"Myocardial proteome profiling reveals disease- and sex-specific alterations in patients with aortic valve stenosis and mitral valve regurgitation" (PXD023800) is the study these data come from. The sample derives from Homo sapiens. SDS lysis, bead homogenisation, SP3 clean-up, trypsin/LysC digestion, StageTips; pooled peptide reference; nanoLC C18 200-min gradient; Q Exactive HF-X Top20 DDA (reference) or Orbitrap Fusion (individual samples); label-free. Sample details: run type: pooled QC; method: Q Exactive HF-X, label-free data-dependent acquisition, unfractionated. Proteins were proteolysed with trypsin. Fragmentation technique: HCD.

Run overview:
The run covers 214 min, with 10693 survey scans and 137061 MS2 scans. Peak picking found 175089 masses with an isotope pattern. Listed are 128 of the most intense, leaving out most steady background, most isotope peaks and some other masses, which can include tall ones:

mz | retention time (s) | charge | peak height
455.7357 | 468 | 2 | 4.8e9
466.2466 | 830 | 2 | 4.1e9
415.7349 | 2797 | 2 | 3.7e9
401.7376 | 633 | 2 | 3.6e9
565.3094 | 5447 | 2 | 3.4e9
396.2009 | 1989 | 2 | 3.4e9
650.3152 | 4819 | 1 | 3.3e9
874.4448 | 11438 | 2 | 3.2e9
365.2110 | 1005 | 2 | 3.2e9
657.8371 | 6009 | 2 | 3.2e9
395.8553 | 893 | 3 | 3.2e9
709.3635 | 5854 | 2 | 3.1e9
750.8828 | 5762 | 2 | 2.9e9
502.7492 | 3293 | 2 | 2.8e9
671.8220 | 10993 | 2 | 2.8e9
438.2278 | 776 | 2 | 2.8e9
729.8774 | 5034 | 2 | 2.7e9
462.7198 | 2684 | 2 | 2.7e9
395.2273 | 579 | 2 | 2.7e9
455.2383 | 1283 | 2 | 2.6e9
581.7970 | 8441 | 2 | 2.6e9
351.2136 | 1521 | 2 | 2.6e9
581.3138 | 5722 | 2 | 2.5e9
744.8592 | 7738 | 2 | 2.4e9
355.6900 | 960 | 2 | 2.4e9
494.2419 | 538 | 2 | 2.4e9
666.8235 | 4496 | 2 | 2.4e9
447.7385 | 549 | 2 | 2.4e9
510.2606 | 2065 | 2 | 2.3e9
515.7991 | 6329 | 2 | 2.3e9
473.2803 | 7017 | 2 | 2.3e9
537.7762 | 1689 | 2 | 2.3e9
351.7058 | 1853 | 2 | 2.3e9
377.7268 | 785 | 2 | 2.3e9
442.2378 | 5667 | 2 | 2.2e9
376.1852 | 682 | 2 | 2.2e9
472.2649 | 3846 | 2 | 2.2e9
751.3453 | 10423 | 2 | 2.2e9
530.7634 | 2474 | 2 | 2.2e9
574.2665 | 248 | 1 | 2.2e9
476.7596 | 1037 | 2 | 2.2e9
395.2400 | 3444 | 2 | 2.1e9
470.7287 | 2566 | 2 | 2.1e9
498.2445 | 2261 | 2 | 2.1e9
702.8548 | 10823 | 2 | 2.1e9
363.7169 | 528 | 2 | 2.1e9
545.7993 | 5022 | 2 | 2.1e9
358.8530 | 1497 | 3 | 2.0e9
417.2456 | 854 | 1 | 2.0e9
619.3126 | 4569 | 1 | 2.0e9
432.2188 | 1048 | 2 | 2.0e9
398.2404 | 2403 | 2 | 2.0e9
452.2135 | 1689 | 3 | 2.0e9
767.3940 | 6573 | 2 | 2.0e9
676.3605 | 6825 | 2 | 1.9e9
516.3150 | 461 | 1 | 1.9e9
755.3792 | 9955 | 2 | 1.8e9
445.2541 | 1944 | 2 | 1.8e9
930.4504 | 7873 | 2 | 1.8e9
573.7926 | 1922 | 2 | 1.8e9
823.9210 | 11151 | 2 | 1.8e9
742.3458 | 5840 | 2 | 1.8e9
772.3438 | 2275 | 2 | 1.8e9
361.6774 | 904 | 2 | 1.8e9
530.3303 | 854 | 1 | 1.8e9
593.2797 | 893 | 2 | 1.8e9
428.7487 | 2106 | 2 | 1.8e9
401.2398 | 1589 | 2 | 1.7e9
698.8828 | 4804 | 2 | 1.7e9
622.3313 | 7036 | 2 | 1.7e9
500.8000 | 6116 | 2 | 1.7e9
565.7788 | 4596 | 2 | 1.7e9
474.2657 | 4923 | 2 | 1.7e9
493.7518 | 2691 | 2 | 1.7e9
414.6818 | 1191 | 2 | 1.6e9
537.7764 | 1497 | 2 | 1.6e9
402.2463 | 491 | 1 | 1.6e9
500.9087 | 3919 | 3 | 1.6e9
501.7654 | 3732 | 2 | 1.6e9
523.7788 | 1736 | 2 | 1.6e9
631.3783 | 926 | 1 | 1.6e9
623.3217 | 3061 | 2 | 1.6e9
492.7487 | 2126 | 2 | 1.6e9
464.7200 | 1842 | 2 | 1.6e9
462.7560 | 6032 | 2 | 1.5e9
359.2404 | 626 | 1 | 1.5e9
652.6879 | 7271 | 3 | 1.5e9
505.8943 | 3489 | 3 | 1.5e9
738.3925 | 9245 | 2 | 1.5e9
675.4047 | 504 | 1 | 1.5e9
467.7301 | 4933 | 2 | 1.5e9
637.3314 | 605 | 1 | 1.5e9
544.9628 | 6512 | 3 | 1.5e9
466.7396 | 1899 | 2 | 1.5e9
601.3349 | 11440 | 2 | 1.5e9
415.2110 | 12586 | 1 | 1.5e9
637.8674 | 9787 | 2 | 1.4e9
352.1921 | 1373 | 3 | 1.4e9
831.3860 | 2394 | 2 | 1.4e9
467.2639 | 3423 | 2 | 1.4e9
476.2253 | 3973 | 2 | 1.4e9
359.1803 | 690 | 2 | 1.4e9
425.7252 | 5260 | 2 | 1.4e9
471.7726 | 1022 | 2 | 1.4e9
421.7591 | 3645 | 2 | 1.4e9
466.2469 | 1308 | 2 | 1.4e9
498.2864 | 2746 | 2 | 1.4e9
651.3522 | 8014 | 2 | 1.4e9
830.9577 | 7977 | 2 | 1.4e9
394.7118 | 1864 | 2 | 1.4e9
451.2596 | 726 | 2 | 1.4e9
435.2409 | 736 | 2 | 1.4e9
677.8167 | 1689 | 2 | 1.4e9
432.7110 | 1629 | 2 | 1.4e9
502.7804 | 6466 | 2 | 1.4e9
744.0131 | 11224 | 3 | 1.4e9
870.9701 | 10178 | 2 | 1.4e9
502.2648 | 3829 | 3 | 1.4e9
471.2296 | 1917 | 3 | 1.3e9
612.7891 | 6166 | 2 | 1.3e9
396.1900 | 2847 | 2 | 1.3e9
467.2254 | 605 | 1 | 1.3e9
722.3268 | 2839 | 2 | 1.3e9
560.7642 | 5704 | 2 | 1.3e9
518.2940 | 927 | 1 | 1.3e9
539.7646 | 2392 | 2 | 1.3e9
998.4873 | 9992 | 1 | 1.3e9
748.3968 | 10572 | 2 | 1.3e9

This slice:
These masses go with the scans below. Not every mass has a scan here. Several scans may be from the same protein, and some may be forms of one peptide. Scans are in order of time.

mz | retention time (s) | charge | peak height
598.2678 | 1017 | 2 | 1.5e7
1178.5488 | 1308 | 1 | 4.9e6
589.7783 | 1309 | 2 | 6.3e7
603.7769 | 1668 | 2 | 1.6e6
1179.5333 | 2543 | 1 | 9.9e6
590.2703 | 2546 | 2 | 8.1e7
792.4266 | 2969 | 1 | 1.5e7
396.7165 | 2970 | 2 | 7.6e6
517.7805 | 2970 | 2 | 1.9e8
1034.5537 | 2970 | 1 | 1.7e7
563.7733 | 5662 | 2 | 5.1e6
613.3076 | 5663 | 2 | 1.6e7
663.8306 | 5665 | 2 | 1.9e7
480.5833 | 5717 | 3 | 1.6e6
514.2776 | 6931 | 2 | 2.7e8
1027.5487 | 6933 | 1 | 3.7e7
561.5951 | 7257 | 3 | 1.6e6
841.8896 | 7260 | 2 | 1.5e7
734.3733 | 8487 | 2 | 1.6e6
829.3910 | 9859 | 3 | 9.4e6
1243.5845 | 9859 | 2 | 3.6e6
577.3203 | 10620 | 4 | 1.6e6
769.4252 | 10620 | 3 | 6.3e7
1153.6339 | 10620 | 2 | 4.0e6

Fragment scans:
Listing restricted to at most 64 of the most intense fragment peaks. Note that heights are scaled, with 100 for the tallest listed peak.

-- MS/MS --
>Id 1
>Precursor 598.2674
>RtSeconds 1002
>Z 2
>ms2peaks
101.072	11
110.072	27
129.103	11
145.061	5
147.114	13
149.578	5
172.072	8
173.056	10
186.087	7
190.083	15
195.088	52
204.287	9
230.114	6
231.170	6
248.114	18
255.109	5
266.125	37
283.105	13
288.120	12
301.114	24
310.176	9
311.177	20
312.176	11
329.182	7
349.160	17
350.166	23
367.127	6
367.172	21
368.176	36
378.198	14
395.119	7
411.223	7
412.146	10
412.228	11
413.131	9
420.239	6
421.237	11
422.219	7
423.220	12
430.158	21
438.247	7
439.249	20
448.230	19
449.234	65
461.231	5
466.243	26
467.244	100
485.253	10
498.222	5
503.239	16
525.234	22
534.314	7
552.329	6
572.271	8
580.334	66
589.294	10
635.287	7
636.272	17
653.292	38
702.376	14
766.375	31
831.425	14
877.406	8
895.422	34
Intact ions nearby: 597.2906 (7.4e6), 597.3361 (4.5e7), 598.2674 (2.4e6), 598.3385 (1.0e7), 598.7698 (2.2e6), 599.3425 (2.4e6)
Best candidate: N[+0.9840]GQEIQM[+15.9949]SGSK, 98%
Protein: Myosin-binding protein C, cardiac-type (MYBPC3, Q14896)
Ions assigned: 101.072 imm. Q | 129.103 y1-H2O | 145.061 a2 | 147.114 y1 | 173.056 b2 | 283.105 b3-H2O | 301.114 b3 | 378.198 y4 | 412.146 b4-H2O | 413.131 b4-NH3 | 430.158 b4 | 503.239 y9-H2O²⁺ | 525.234 y5 | 589.294 y6-CH4SO | 635.287 y6-H2O | 636.272 y6-NH3 | 653.292 y6 | 702.376 y7-CH4SO | 766.375 y7 | 831.425 y8-CH4SO | 877.406 y8-H2O | 895.422 y8

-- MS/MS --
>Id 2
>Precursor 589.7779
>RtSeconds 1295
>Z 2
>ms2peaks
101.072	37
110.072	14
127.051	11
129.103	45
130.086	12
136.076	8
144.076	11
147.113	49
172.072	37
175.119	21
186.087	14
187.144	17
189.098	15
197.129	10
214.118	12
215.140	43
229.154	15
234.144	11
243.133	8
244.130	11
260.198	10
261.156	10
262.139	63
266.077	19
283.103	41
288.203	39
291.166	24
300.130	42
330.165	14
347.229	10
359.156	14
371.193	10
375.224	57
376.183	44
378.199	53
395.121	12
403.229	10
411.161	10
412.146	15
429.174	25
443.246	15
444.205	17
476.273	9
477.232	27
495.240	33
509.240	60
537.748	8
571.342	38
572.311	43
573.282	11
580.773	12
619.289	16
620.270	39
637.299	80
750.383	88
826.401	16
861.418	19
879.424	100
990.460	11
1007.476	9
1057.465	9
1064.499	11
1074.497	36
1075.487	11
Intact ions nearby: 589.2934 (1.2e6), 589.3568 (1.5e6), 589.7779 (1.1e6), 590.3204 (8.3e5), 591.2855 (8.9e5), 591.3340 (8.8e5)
Best candidate: NGQEIQMSGSK, 99%
Protein: Myosin-binding protein C, cardiac-type (MYBPC3, Q14896)
Ions assigned: 101.072 imm. Q | 129.103 y1-H2O | 130.086 y1-NH3 | 144.076 a2 | 147.113 y1 | 172.072 b2 | 186.087 int. GQ | 215.140 int. EI-CO | 234.144 y2 | 243.133 int. EI | 283.103 b3-NH3 | 291.166 y3 | 300.130 b3 | 371.193 int. QEI | 378.199 y4 | 411.161 b4-H2O | 412.146 b4-NH3 | 429.174 b4 | 495.240 y9-H2O²⁺ | 509.240 y5 | 580.773 prec-H2O²⁺ | 619.289 y6-H2O | 620.270 y6-NH3 | 637.299 y6 | 750.383 y7 | 861.418 y8-H2O | 879.424 y8 | 990.460 y9-NH3 | 1007.476 y9 | 1064.499 y10

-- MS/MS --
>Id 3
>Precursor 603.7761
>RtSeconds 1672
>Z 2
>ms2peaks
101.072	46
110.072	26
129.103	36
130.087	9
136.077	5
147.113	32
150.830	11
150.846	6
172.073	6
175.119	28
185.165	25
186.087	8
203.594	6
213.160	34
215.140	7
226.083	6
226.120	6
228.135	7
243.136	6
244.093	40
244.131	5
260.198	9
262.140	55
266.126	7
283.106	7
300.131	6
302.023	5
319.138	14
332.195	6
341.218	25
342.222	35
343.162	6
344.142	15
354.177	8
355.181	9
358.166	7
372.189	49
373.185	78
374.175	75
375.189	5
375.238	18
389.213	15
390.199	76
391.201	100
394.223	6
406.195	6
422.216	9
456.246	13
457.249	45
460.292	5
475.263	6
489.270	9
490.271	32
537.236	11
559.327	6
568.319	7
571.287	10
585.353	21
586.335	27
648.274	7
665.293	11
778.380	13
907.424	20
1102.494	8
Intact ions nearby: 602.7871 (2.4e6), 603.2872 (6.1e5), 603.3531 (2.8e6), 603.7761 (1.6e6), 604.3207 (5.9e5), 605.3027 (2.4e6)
Against scan 2, this peptide measures about 28.00 Da heavier. The peaks in common include that scan's b2, b3 and y1. Moved by the same mass: scan 2's y2 to 262.140, y4 to 406.195, y5 to 537.236, y6 to 665.293, y7 to 778.380.
Best candidate: NGQEIQMSGS[+27.9949]K, 85%; else NGQEIQMS[+27.9949]GSK, 5%
The doubt is over which residue is modified.
Protein: Myosin-binding protein C, cardiac-type (MYBPC3, Q14896)
Ions assigned for the leading candidate: 101.072 imm. Q | 129.103 y1-H2O | 130.087 y1-NH3 | 147.113 y1 | 172.073 b2 | 244.131 y2-H2O | 262.140 y2 | 283.106 b3-NH3 | 300.131 b3 | 406.195 y4 | 537.236 y5 | 648.274 y6-NH3 | 665.293 y6 | 778.380 y7 | 907.424 y8

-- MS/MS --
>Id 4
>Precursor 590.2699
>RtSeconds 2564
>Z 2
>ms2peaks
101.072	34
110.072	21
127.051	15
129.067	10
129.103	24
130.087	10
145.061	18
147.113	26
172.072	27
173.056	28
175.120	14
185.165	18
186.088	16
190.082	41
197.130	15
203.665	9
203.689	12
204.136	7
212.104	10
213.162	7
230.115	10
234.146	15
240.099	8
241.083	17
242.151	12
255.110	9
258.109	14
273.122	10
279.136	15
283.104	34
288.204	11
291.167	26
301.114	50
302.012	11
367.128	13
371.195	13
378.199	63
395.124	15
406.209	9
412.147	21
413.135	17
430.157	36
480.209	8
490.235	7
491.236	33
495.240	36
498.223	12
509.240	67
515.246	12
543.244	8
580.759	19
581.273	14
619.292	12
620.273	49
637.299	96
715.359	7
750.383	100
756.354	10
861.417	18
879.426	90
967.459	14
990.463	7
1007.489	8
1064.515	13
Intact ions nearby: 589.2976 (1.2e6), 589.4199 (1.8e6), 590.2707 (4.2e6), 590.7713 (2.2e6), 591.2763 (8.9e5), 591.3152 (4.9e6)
Relative to scan 2, this peptide measures about 0.98 Da heavier. Recurring here: that scan's y3, y4, y5, y6, y7, y8, y9 and y10. Moved by the same mass: that scan's b2 to 173.056, b3 to 301.114, b4 to 430.157.
Best candidate: N[+0.9840]GQEIQMSGSK, 98%
Protein: Myosin-binding protein C, cardiac-type (MYBPC3, Q14896)
Ions assigned: 101.072 imm. Q | 129.103 y1-H2O | 130.087 y1-NH3 | 145.061 a2 | 147.113 y1 | 173.056 b2 | 186.088 int. GQ | 230.115 int. QE-CO | 234.146 y2 | 240.099 int. QE-H2O | 242.151 int. IQ | 258.109 int. QE | 273.122 a3 | 283.104 b3-H2O | 291.167 y3 | 301.114 b3 | 371.195 int. QEI | 378.199 y4 | 412.147 b4-H2O | 413.135 b4-NH3 | 430.157 b4 | 495.240 y9-H2O²⁺ | 509.240 y5 | 515.246 a5 | 543.244 b5 | 619.292 y6-H2O | 620.273 y6-NH3 | 637.299 y6 | 750.383 y7 | 861.417 y8-H2O | 879.426 y8 | 990.463 y9-NH3 | 1007.489 y9 | 1064.515 y10

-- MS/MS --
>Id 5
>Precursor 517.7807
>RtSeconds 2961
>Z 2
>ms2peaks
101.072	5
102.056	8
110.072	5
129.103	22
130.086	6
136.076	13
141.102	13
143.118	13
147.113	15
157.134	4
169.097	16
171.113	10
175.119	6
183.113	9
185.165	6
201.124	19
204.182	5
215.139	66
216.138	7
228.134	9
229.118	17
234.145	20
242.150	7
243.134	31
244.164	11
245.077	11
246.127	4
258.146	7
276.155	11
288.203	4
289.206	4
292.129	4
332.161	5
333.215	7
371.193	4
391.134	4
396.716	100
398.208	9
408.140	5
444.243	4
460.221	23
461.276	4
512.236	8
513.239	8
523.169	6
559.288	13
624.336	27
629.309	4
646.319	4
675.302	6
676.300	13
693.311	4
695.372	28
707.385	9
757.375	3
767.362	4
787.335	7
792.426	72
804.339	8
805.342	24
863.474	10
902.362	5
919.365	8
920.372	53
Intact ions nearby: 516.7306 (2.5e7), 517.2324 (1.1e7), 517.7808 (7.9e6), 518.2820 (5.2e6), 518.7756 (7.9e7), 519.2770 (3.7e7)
Best candidate: LEPAYQVSK, 99%
Protein: Myosin-binding protein C, cardiac-type (MYBPC3, Q14896)
Ions assigned: 101.072 imm. Q | 102.056 imm. E | 129.103 y1-H2O | 130.086 y1-NH3 | 136.076 imm. Y | 141.102 int. PA-CO | 147.113 y1 | 169.097 int. PA | 215.139 a2 | 216.138 y2-H2O | 228.134 int. QV | 234.145 y2 | 243.134 b2 | 292.129 int. YQ | 332.161 int. PAY | 333.215 y3 | 396.716 y7²⁺ | 444.243 y4-NH3 | 460.221 int. PAYQ | 461.276 y4 | 559.288 int. PAYQV | 624.336 y5 | 646.319 int. PAYQVS | 695.372 y6 | 792.426 y7

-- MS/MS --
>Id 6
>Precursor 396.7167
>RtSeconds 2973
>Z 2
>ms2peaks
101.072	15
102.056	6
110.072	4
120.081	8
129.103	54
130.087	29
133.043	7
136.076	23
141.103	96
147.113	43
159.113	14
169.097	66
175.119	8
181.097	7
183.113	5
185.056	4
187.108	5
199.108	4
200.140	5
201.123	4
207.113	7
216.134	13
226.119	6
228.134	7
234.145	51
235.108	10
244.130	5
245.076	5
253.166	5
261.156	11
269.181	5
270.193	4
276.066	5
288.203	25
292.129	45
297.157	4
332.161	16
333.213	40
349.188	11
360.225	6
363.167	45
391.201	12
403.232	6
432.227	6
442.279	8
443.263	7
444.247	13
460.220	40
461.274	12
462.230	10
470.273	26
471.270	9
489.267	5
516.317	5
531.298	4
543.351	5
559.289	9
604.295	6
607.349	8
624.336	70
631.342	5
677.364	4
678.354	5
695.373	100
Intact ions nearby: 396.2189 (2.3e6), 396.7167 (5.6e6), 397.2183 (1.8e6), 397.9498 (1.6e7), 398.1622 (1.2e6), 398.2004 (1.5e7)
Relative to scan 5, the neutral mass is about 242.13 Da lighter. The two peak together, so the shorter may have broken off the longer in the ion source. Recurring here: scan 5's y1, y2, y3, y4, y5 and y6.
Best candidate: PAYQVSK, 99%
Protein: Myosin-binding protein C, cardiac-type (MYBPC3, Q14896)
Ions assigned: 101.072 imm. Q | 129.103 y1-H2O | 130.087 y1-NH3 | 136.076 imm. Y | 141.103 a2 | 147.113 y1 | 159.113 int. VS-CO | 169.097 b2 | 187.108 int. VS | 200.140 int. QV-CO | 207.113 int. AY-CO | 216.134 y2-H2O | 228.134 int. QV | 234.145 y2 | 235.108 int. AY | 292.129 int. YQ | 332.161 b3 | 333.213 y3 | 363.167 int. AYQ | 391.201 int. YQV | 432.227 a4 | 443.263 y4-H2O | 444.247 y4-NH3 | 460.220 b4 | 461.274 y4 | 559.289 b5 | 624.336 y5 | 677.364 y6-H2O | 678.354 y6-NH3 | 695.373 y6

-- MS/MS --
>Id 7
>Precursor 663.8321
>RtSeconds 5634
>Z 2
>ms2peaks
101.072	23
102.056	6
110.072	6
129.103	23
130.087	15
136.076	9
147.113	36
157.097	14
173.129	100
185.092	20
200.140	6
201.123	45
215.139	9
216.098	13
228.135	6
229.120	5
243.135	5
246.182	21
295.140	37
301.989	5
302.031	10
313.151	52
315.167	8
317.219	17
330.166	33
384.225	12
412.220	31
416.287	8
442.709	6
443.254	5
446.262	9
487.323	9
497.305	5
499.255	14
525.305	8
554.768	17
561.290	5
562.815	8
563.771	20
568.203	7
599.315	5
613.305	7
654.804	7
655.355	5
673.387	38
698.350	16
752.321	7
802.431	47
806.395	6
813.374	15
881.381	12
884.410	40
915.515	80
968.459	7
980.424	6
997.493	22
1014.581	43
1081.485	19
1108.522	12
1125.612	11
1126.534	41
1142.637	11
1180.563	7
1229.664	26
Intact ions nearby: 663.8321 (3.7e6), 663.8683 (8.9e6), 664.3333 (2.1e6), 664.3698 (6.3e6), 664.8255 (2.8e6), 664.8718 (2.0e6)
Best candidate: TVELADHDAEVK, 99%
Protein: Myosin-binding protein C, cardiac-type (MYBPC3, Q14896)
Ions assigned: 102.056 imm. E | 110.072 imm. H | 129.103 y1-H2O | 130.087 y1-NH3 | 147.113 y1 | 173.129 a2 | 201.123 b2 | 215.139 int. EL-CO | 229.120 int. VE | 243.135 int. EL | 246.182 y2 | 330.166 b3 | 442.709 y8²⁺ | 443.254 b4 | 446.262 y4 | 499.255 y9²⁺ | 554.768 y10-H2O²⁺ | 561.290 y5 | 563.771 y10²⁺ | 613.305 y11²⁺ | 698.350 y6 | 813.374 y7 | 884.410 y8 | 997.493 y9 | 1081.485 b10 | 1108.522 y10-H2O | 1126.534 y10 | 1180.563 b11

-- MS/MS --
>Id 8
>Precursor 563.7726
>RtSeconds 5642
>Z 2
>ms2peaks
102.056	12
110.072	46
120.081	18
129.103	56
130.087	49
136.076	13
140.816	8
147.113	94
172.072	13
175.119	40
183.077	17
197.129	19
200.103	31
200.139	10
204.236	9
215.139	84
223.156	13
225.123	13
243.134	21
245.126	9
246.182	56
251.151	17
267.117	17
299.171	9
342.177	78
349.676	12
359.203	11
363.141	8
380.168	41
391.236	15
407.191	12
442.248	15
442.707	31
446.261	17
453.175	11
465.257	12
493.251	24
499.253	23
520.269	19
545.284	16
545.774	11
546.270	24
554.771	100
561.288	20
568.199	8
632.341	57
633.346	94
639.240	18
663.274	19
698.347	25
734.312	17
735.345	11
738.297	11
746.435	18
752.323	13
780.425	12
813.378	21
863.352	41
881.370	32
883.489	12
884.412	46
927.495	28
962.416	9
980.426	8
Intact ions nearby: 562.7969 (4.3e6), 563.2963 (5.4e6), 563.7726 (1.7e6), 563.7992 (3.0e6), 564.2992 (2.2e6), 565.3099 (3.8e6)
Relative to scan 7, the neutral mass is about 200.12 Da lighter. The peaks in common include scan 7's y2, y4, y5, y6, y7, y8, y8²⁺ and y9²⁺. Moved by the same mass: scan 7's b4 to 243.134 (b2 here), b10 to 881.370 (b8 here), b11 to 980.426 (b9 here).
Best candidate: ELADHDAEVK, 99%
Protein: Myosin-binding protein C, cardiac-type (MYBPC3, Q14896)
Ions assigned: 102.056 a1 | 110.072 imm. H | 129.103 y1-H2O | 130.087 y1-NH3 | 147.113 y1 | 215.139 a2 | 225.123 b2-H2O | 243.134 b2 | 246.182 y2 | 349.676 y6²⁺ | 407.191 y7²⁺ | 442.707 y8²⁺ | 446.261 y4 | 453.175 int. HDAE | 499.253 y9²⁺ | 554.771 prec-H2O²⁺ | 561.288 y5 | 663.274 b6-H2O | 698.347 y6 | 734.312 b7-H2O | 752.323 b7 | 813.378 y7 | 863.352 b8-H2O | 881.370 b8 | 884.412 y8 | 962.416 b9-H2O | 980.426 b9

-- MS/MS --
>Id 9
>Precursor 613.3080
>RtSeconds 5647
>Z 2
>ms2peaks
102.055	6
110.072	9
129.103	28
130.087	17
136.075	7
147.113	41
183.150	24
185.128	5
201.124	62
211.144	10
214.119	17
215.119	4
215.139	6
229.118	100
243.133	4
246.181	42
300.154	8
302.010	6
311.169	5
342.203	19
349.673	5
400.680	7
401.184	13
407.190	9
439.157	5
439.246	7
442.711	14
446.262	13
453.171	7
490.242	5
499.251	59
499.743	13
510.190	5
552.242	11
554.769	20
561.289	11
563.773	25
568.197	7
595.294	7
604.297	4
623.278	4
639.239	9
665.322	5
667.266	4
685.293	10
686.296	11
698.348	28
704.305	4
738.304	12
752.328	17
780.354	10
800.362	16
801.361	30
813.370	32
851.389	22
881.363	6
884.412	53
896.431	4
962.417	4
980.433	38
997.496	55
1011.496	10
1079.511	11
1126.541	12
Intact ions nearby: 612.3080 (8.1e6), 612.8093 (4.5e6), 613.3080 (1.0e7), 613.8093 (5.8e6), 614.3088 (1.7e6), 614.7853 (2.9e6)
Compared with scan 8, this peptide measures about 99.07 Da heavier. The two peak together, so the shorter may have broken off the longer in the ion source. Recurring here: scan 8's y5, y6, y6²⁺, y7, y7²⁺, y8, y8²⁺ and y9²⁺. Shifted by that mass: that scan's b2 to 342.203 (b3 here), b7 to 851.389 (b8 here), b8 to 980.433 (b9 here), b9 to 1079.511 (b10 here).
Best candidate: VELADHDAEVK, 99%
Protein: Myosin-binding protein C, cardiac-type (MYBPC3, Q14896)
Ions assigned: 102.055 imm. E | 110.072 imm. H | 129.103 y1-H2O | 130.087 y1-NH3 | 147.113 y1 | 185.128 int. LA | 201.124 a2 | 215.139 int. EL-CO | 229.118 b2 | 243.133 int. EL | 246.181 y2 | 300.154 int. LAD | 342.203 b3 | 349.673 y6²⁺ | 407.190 y7²⁺ | 439.157 int. ADHD | 442.711 y8²⁺ | 446.262 y4 | 453.171 int. HDAE | 490.242 y9-H2O²⁺ | 499.251 y9²⁺ | 554.769 y10-H2O²⁺ | 561.289 y5 | 563.773 y10²⁺ | 604.297 prec-H2O²⁺ | 665.322 b6 | 698.348 y6 | 780.354 b7 | 813.370 y7 | 851.389 b8 | 884.412 y8 | 962.417 b9-H2O | 980.433 b9 | 997.496 y9 | 1079.511 b10 | 1126.541 y10

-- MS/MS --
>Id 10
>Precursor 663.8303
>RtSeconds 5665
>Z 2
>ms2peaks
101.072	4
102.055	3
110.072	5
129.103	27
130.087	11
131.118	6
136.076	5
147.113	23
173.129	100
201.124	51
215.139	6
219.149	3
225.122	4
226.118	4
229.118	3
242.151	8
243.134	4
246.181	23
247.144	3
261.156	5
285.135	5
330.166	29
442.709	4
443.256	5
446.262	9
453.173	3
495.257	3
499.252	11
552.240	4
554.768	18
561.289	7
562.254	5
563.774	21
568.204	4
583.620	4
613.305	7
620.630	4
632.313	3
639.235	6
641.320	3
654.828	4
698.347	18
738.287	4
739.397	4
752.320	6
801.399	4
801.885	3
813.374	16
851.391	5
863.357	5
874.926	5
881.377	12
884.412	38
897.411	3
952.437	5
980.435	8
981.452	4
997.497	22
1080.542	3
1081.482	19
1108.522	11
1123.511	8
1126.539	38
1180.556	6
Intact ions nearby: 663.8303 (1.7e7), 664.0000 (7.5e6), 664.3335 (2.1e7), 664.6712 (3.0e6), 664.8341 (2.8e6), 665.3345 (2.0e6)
The same precursor as scan 7. Shared peaks include scan 7's y7, y8, y8²⁺, y9, y9²⁺, y10, y10²⁺ and y11²⁺.
Best candidate: TVELADHDAEVK, 99%
Protein: Myosin-binding protein C, cardiac-type (MYBPC3, Q14896)
Ions assigned: 102.055 imm. E | 110.072 imm. H | 129.103 y1-H2O | 130.087 y1-NH3 | 147.113 y1 | 173.129 a2 | 201.124 b2 | 215.139 int. EL-CO | 225.122 int. EL-H2O | 229.118 int. VE | 243.134 int. EL | 246.181 y2 | 330.166 b3 | 442.709 y8²⁺ | 443.256 b4 | 446.262 y4 | 453.173 int. HDAE | 499.252 y9²⁺ | 554.768 y10-H2O²⁺ | 561.289 y5 | 563.774 y10²⁺ | 613.305 y11²⁺ | 654.828 prec-H2O²⁺ | 698.347 y6 | 813.374 y7 | 884.412 y8 | 952.437 b9 | 997.497 y9 | 1081.482 b10 | 1108.522 y10-H2O | 1126.539 y10 | 1180.556 b11

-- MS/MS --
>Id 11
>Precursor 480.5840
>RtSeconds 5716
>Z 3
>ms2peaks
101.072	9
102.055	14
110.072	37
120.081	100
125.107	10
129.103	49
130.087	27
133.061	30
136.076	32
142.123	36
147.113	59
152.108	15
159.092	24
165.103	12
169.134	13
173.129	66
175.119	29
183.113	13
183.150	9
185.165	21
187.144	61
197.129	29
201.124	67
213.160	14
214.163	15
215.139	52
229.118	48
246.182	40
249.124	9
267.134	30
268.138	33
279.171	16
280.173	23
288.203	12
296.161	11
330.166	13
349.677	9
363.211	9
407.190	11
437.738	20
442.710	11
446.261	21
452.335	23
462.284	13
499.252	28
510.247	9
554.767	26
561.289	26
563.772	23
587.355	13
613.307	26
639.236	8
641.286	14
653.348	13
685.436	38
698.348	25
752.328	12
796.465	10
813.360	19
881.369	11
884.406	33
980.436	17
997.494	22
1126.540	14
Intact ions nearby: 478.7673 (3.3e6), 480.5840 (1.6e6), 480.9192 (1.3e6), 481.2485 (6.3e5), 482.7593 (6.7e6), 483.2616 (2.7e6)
Relative to scan 7, this peptide measures about 113.08 Da heavier. Shared peaks include scan 7's y6, y8, y8²⁺, y9, y9²⁺, y10, y10²⁺ and y11²⁺.
Best candidate: LTVELADHDAEVK, 99%
Protein: Myosin-binding protein C, cardiac-type (MYBPC3, Q14896)
Ions assigned: 102.055 imm. E | 110.072 imm. H | 129.103 y1-H2O | 130.087 y1-NH3 | 147.113 y1 | 187.144 a2 | 197.129 b2-H2O | 215.139 b2 | 246.182 y2 | 330.166 int. TVE | 349.677 y6²⁺ | 407.190 y7²⁺ | 442.710 y8²⁺ | 446.261 y4 | 499.252 y9²⁺ | 554.767 y10-H2O²⁺ | 561.289 y5 | 563.772 y10²⁺ | 613.307 y11²⁺ | 698.348 y6 | 884.406 y8 | 997.494 y9 | 1126.540 y10

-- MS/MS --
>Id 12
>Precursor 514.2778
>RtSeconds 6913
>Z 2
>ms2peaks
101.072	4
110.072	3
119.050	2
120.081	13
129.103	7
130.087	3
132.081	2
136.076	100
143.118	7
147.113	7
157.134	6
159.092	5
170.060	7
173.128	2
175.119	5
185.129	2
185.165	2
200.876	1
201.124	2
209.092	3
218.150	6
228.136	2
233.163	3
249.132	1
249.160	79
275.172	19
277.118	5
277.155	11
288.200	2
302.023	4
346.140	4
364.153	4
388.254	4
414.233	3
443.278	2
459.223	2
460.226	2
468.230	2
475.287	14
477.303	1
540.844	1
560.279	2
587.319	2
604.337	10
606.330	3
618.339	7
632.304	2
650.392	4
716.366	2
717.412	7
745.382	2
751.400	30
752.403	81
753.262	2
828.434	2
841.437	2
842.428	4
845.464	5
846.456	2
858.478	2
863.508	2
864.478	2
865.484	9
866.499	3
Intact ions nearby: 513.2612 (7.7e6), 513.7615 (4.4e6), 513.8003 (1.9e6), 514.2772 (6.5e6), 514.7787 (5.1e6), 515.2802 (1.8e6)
Best candidate: YIFESIGAK, 99%
Protein: Myosin-binding protein C, cardiac-type (MYBPC3, Q14896)
Ions assigned: 120.081 imm. F | 129.103 y1-H2O | 130.087 y1-NH3 | 136.076 imm. Y | 147.113 y1 | 201.124 y2-NH3 | 218.150 y2 | 249.160 a2 | 275.172 y3 | 277.118 int. FE | 277.155 b2 | 346.140 int. FES-H2O | 364.153 int. FES | 388.254 y4 | 475.287 y5 | 604.337 y6 | 751.400 y7 | 864.478 y8

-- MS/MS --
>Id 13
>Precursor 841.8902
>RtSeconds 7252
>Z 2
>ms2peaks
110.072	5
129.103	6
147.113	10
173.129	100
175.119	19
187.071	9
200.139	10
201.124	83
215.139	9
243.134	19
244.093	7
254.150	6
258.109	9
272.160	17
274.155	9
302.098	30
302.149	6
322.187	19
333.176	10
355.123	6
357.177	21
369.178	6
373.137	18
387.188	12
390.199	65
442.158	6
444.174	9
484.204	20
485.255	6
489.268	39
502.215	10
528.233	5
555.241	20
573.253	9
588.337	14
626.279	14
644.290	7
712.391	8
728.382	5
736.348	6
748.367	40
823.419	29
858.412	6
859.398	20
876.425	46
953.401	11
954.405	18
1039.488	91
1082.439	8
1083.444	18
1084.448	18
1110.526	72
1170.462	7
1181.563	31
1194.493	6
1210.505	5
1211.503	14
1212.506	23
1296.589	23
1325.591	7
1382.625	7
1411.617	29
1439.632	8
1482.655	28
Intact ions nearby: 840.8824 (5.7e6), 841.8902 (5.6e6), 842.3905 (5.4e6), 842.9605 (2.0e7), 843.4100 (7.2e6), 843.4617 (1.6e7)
Best candidate: SLADDAAYQC[+57.0215]VVGGEK, 99%
Protein: Myosin-binding protein C, cardiac-type (MYBPC3, Q14896)
Ions assigned: 129.103 y1-H2O | 147.113 y1 | 173.129 a2 | 187.071 int. AD | 201.124 b2 | 244.093 int. GGE | 254.150 b3-H2O | 258.109 int. DAA | 272.160 b3 | 302.098 int. ADD | 333.176 y3 | 369.178 b4-H2O | 373.137 int. ADDA | 387.188 b4 | 390.199 y4 | 484.204 b5-H2O | 489.268 y5 | 502.215 b5 | 555.241 b6-H2O | 573.253 b6 | 588.337 y6 | 626.279 b7-H2O | 644.290 b7 | 748.367 y7 | 858.412 y8-H2O | 859.398 y8-NH3 | 876.425 y8 | 1039.488 y9 | 1110.526 y10 | 1181.563 y11 | 1296.589 y12 | 1411.617 y13 | 1482.655 y14

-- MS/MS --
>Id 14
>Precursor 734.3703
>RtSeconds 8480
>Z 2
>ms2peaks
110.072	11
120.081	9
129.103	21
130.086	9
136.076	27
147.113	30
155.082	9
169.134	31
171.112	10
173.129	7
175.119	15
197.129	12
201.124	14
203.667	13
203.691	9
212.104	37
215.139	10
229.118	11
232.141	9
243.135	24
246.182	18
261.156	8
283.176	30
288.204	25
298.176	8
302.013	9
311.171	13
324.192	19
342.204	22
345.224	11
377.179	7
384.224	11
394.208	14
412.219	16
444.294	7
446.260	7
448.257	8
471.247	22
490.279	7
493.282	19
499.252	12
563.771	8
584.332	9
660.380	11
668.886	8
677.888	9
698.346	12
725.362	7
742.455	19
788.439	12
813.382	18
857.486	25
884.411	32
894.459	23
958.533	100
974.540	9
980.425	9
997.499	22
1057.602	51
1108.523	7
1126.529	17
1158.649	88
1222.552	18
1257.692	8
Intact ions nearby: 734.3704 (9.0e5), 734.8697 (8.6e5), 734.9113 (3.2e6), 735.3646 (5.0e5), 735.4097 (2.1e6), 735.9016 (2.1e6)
Compared with scan 11, the neutral mass is about 28.00 Da heavier. Shared peaks include scan 11's y2, y4, y6, y8, y9, y9²⁺, y10 and y10²⁺. Moved by the same mass: that scan's b2 to 243.135.
Best candidate: [+27.9949]-LTVELADHDAEVK, 65%; else LT[+27.9949]VELADHDAEVK, 15%
The doubt is over which residue is modified.
Protein: Myosin-binding protein C, cardiac-type (MYBPC3, Q14896), if the peptide is right
Ions assigned for the leading candidate: 110.072 imm. H | 129.103 y1-H2O | 130.086 y1-NH3 | 147.113 y1 | 215.139 a2 | 243.135 b2 | 246.182 y2 | 324.192 b3-H2O | 342.204 b3 | 446.260 y4 | 471.247 b4 | 499.252 y9²⁺ | 563.771 y10²⁺ | 584.332 b5 | 698.346 y6 | 725.362 prec-H2O²⁺ | 813.382 y7 | 884.411 y8 | 997.499 y9 | 1108.523 y10-H2O | 1126.529 y10 | 1222.552 b11

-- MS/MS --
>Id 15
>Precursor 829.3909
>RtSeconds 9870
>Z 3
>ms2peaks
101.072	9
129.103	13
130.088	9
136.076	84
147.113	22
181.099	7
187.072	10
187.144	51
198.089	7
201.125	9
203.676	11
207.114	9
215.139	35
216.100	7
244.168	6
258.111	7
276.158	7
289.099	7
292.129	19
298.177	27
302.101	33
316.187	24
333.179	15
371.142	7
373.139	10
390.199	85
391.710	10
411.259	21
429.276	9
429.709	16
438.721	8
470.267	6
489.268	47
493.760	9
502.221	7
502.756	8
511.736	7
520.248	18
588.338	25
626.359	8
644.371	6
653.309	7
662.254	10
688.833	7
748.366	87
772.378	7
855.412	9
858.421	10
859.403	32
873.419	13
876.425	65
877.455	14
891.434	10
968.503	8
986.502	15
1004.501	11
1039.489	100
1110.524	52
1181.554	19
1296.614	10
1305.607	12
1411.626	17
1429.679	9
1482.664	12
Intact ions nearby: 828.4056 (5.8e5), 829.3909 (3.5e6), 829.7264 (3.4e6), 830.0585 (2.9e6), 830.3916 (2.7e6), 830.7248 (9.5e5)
Against scan 13, the neutral mass is about 803.39 Da heavier. Recurring here: that scan's y7, y8, y9, y10, y11, y12, y13 and y14. Moved by the same mass: that scan's b2 to 1004.501 (b9 here), b5 to 1305.607 (b12 here).
Best candidate: TLTISQC[+57.0215]SLADDAAYQC[+57.0215]VVGGEK, 99%
Protein: Myosin-binding protein C, cardiac-type (MYBPC3, Q14896)
Ions assigned: 101.072 imm. Q | 129.103 y1-H2O | 130.088 y1-NH3 | 136.076 imm. Y | 147.113 y1 | 187.072 int. AD | 187.144 a2 | 198.089 int. SQ-H2O | 201.125 int. IS | 215.139 b2 | 216.100 int. SQ | 258.111 int. DAA | 276.158 y2 | 289.099 int. QC[+57.0215] | 292.129 int. YQ | 298.177 b3-H2O | 302.101 int. ADD | 316.187 b3 | 333.179 y3 | 373.139 int. ADDA | 390.199 y4 | 411.259 b4-H2O | 429.276 b4 | 429.709 y8-H2O²⁺ | 438.721 y8²⁺ | 489.268 y5 | 511.736 y9-NH3²⁺ | 520.248 y9²⁺ | 588.338 y6 | 626.359 b6-H2O | 644.371 b6 | 748.366 y7 | 858.421 y8-H2O | 859.403 y8-NH3 | 873.419 b8-H2O | 876.425 y8 | 891.434 b8 | 986.502 b9-H2O | 1004.501 b9 | 1039.489 y9 | 1110.524 y10 | 1181.554 y11 | 1296.614 y12 | 1305.607 b12 | 1411.626 y13 | 1429.679 b14-H2O | 1482.664 y14

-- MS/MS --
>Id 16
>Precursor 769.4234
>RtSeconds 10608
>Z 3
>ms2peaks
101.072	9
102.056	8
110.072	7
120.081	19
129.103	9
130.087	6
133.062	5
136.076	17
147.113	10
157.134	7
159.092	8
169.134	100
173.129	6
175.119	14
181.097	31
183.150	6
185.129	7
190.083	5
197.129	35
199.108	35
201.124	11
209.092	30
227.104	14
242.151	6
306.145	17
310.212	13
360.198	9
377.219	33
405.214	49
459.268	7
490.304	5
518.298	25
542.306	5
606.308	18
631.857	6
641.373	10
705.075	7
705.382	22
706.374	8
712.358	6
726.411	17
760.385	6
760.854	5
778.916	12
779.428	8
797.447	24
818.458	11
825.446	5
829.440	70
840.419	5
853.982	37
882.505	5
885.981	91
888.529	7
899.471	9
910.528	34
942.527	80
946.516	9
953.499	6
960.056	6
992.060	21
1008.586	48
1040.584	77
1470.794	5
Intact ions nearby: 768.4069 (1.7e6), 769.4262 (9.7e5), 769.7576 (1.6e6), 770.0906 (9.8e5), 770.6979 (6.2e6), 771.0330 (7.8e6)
Best candidate: EPPVLITRPLEDQLVM[+15.9949]VGQR, 99%
Protein: Myosin-binding protein C, cardiac-type (MYBPC3, Q14896)
Ions assigned: 101.072 imm. Q | 102.056 a1 | 169.134 int. PV-CO | 175.119 y1 | 197.129 int. PV | 199.108 a2 | 209.092 b2-H2O | 227.104 b2 | 242.151 int. QL | 306.145 b3-H2O | 310.212 int. PVL | 360.198 y3 | 405.214 b4-H2O | 459.268 y4 | 518.298 b5-H2O | 542.306 y5-CH4SO | 606.308 y5 | 641.373 y6-CH4SO | 726.411 y19³⁺ | 778.916 y13²⁺ | 818.458 y7 | 829.440 y14²⁺ | 853.982 y15-CH4SO²⁺ | 885.981 y15²⁺ | 888.529 b8-H2O | 910.528 y16-CH4SO²⁺ | 942.527 y16²⁺ | 946.516 y8 | 960.056 y17-CH4SO²⁺ | 992.060 y17²⁺ | 1008.586 y18-CH4SO²⁺ | 1040.584 y18²⁺ | 1470.794 b13-H2O

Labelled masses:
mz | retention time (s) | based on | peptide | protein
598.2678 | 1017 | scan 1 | N[+0.9840]GQEIQM[+15.9949]SGSK | MYBPC3
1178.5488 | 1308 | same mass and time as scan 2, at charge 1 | NGQEIQMSGSK | MYBPC3
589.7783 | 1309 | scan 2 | NGQEIQMSGSK | MYBPC3
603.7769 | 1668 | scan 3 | NGQEIQMSGS[+27.9949]K (site uncertain) | MYBPC3
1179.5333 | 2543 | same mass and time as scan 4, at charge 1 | N[+0.9840]GQEIQMSGSK | MYBPC3
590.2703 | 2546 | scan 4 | N[+0.9840]GQEIQMSGSK | MYBPC3
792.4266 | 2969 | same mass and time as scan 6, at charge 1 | PAYQVSK | MYBPC3
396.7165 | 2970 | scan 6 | PAYQVSK | MYBPC3
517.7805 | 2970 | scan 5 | LEPAYQVSK | MYBPC3
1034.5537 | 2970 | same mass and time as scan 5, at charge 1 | LEPAYQVSK | MYBPC3
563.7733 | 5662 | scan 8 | ELADHDAEVK | MYBPC3
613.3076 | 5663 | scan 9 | VELADHDAEVK | MYBPC3
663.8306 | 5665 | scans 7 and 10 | TVELADHDAEVK | MYBPC3
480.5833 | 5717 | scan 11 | LTVELADHDAEVK | MYBPC3
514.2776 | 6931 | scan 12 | YIFESIGAK | MYBPC3
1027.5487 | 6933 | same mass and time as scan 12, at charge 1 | YIFESIGAK | MYBPC3
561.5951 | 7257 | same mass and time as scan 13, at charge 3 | SLADDAAYQC[+57.0215]VVGGEK | MYBPC3
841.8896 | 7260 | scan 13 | SLADDAAYQC[+57.0215]VVGGEK | MYBPC3
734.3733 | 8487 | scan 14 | [+27.9949]-LTVELADHDAEVK (uncertain) | MYBPC3, if the peptide is right
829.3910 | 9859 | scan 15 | TLTISQC[+57.0215]SLADDAAYQC[+57.0215]VVGGEK | MYBPC3
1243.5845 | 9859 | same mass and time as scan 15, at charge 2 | TLTISQC[+57.0215]SLADDAAYQC[+57.0215]VVGGEK | MYBPC3
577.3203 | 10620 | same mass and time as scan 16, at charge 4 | EPPVLITRPLEDQLVM[+15.9949]VGQR | MYBPC3
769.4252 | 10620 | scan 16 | EPPVLITRPLEDQLVM[+15.9949]VGQR | MYBPC3
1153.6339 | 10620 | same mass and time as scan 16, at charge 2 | EPPVLITRPLEDQLVM[+15.9949]VGQR | MYBPC3

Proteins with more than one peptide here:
- Scans 1, 2, 3, 4, 5, 6, 7, 8, 9, 10, 11, 12, 13, 15 and 16: 11 peptides of Myosin-binding protein C, cardiac-type (MYBPC3, Q14896). These scans cover residues 369-377, 383-395, 399-418, 420-442 and 451-470 of its 1274 residues. Scan 14 may belong here too.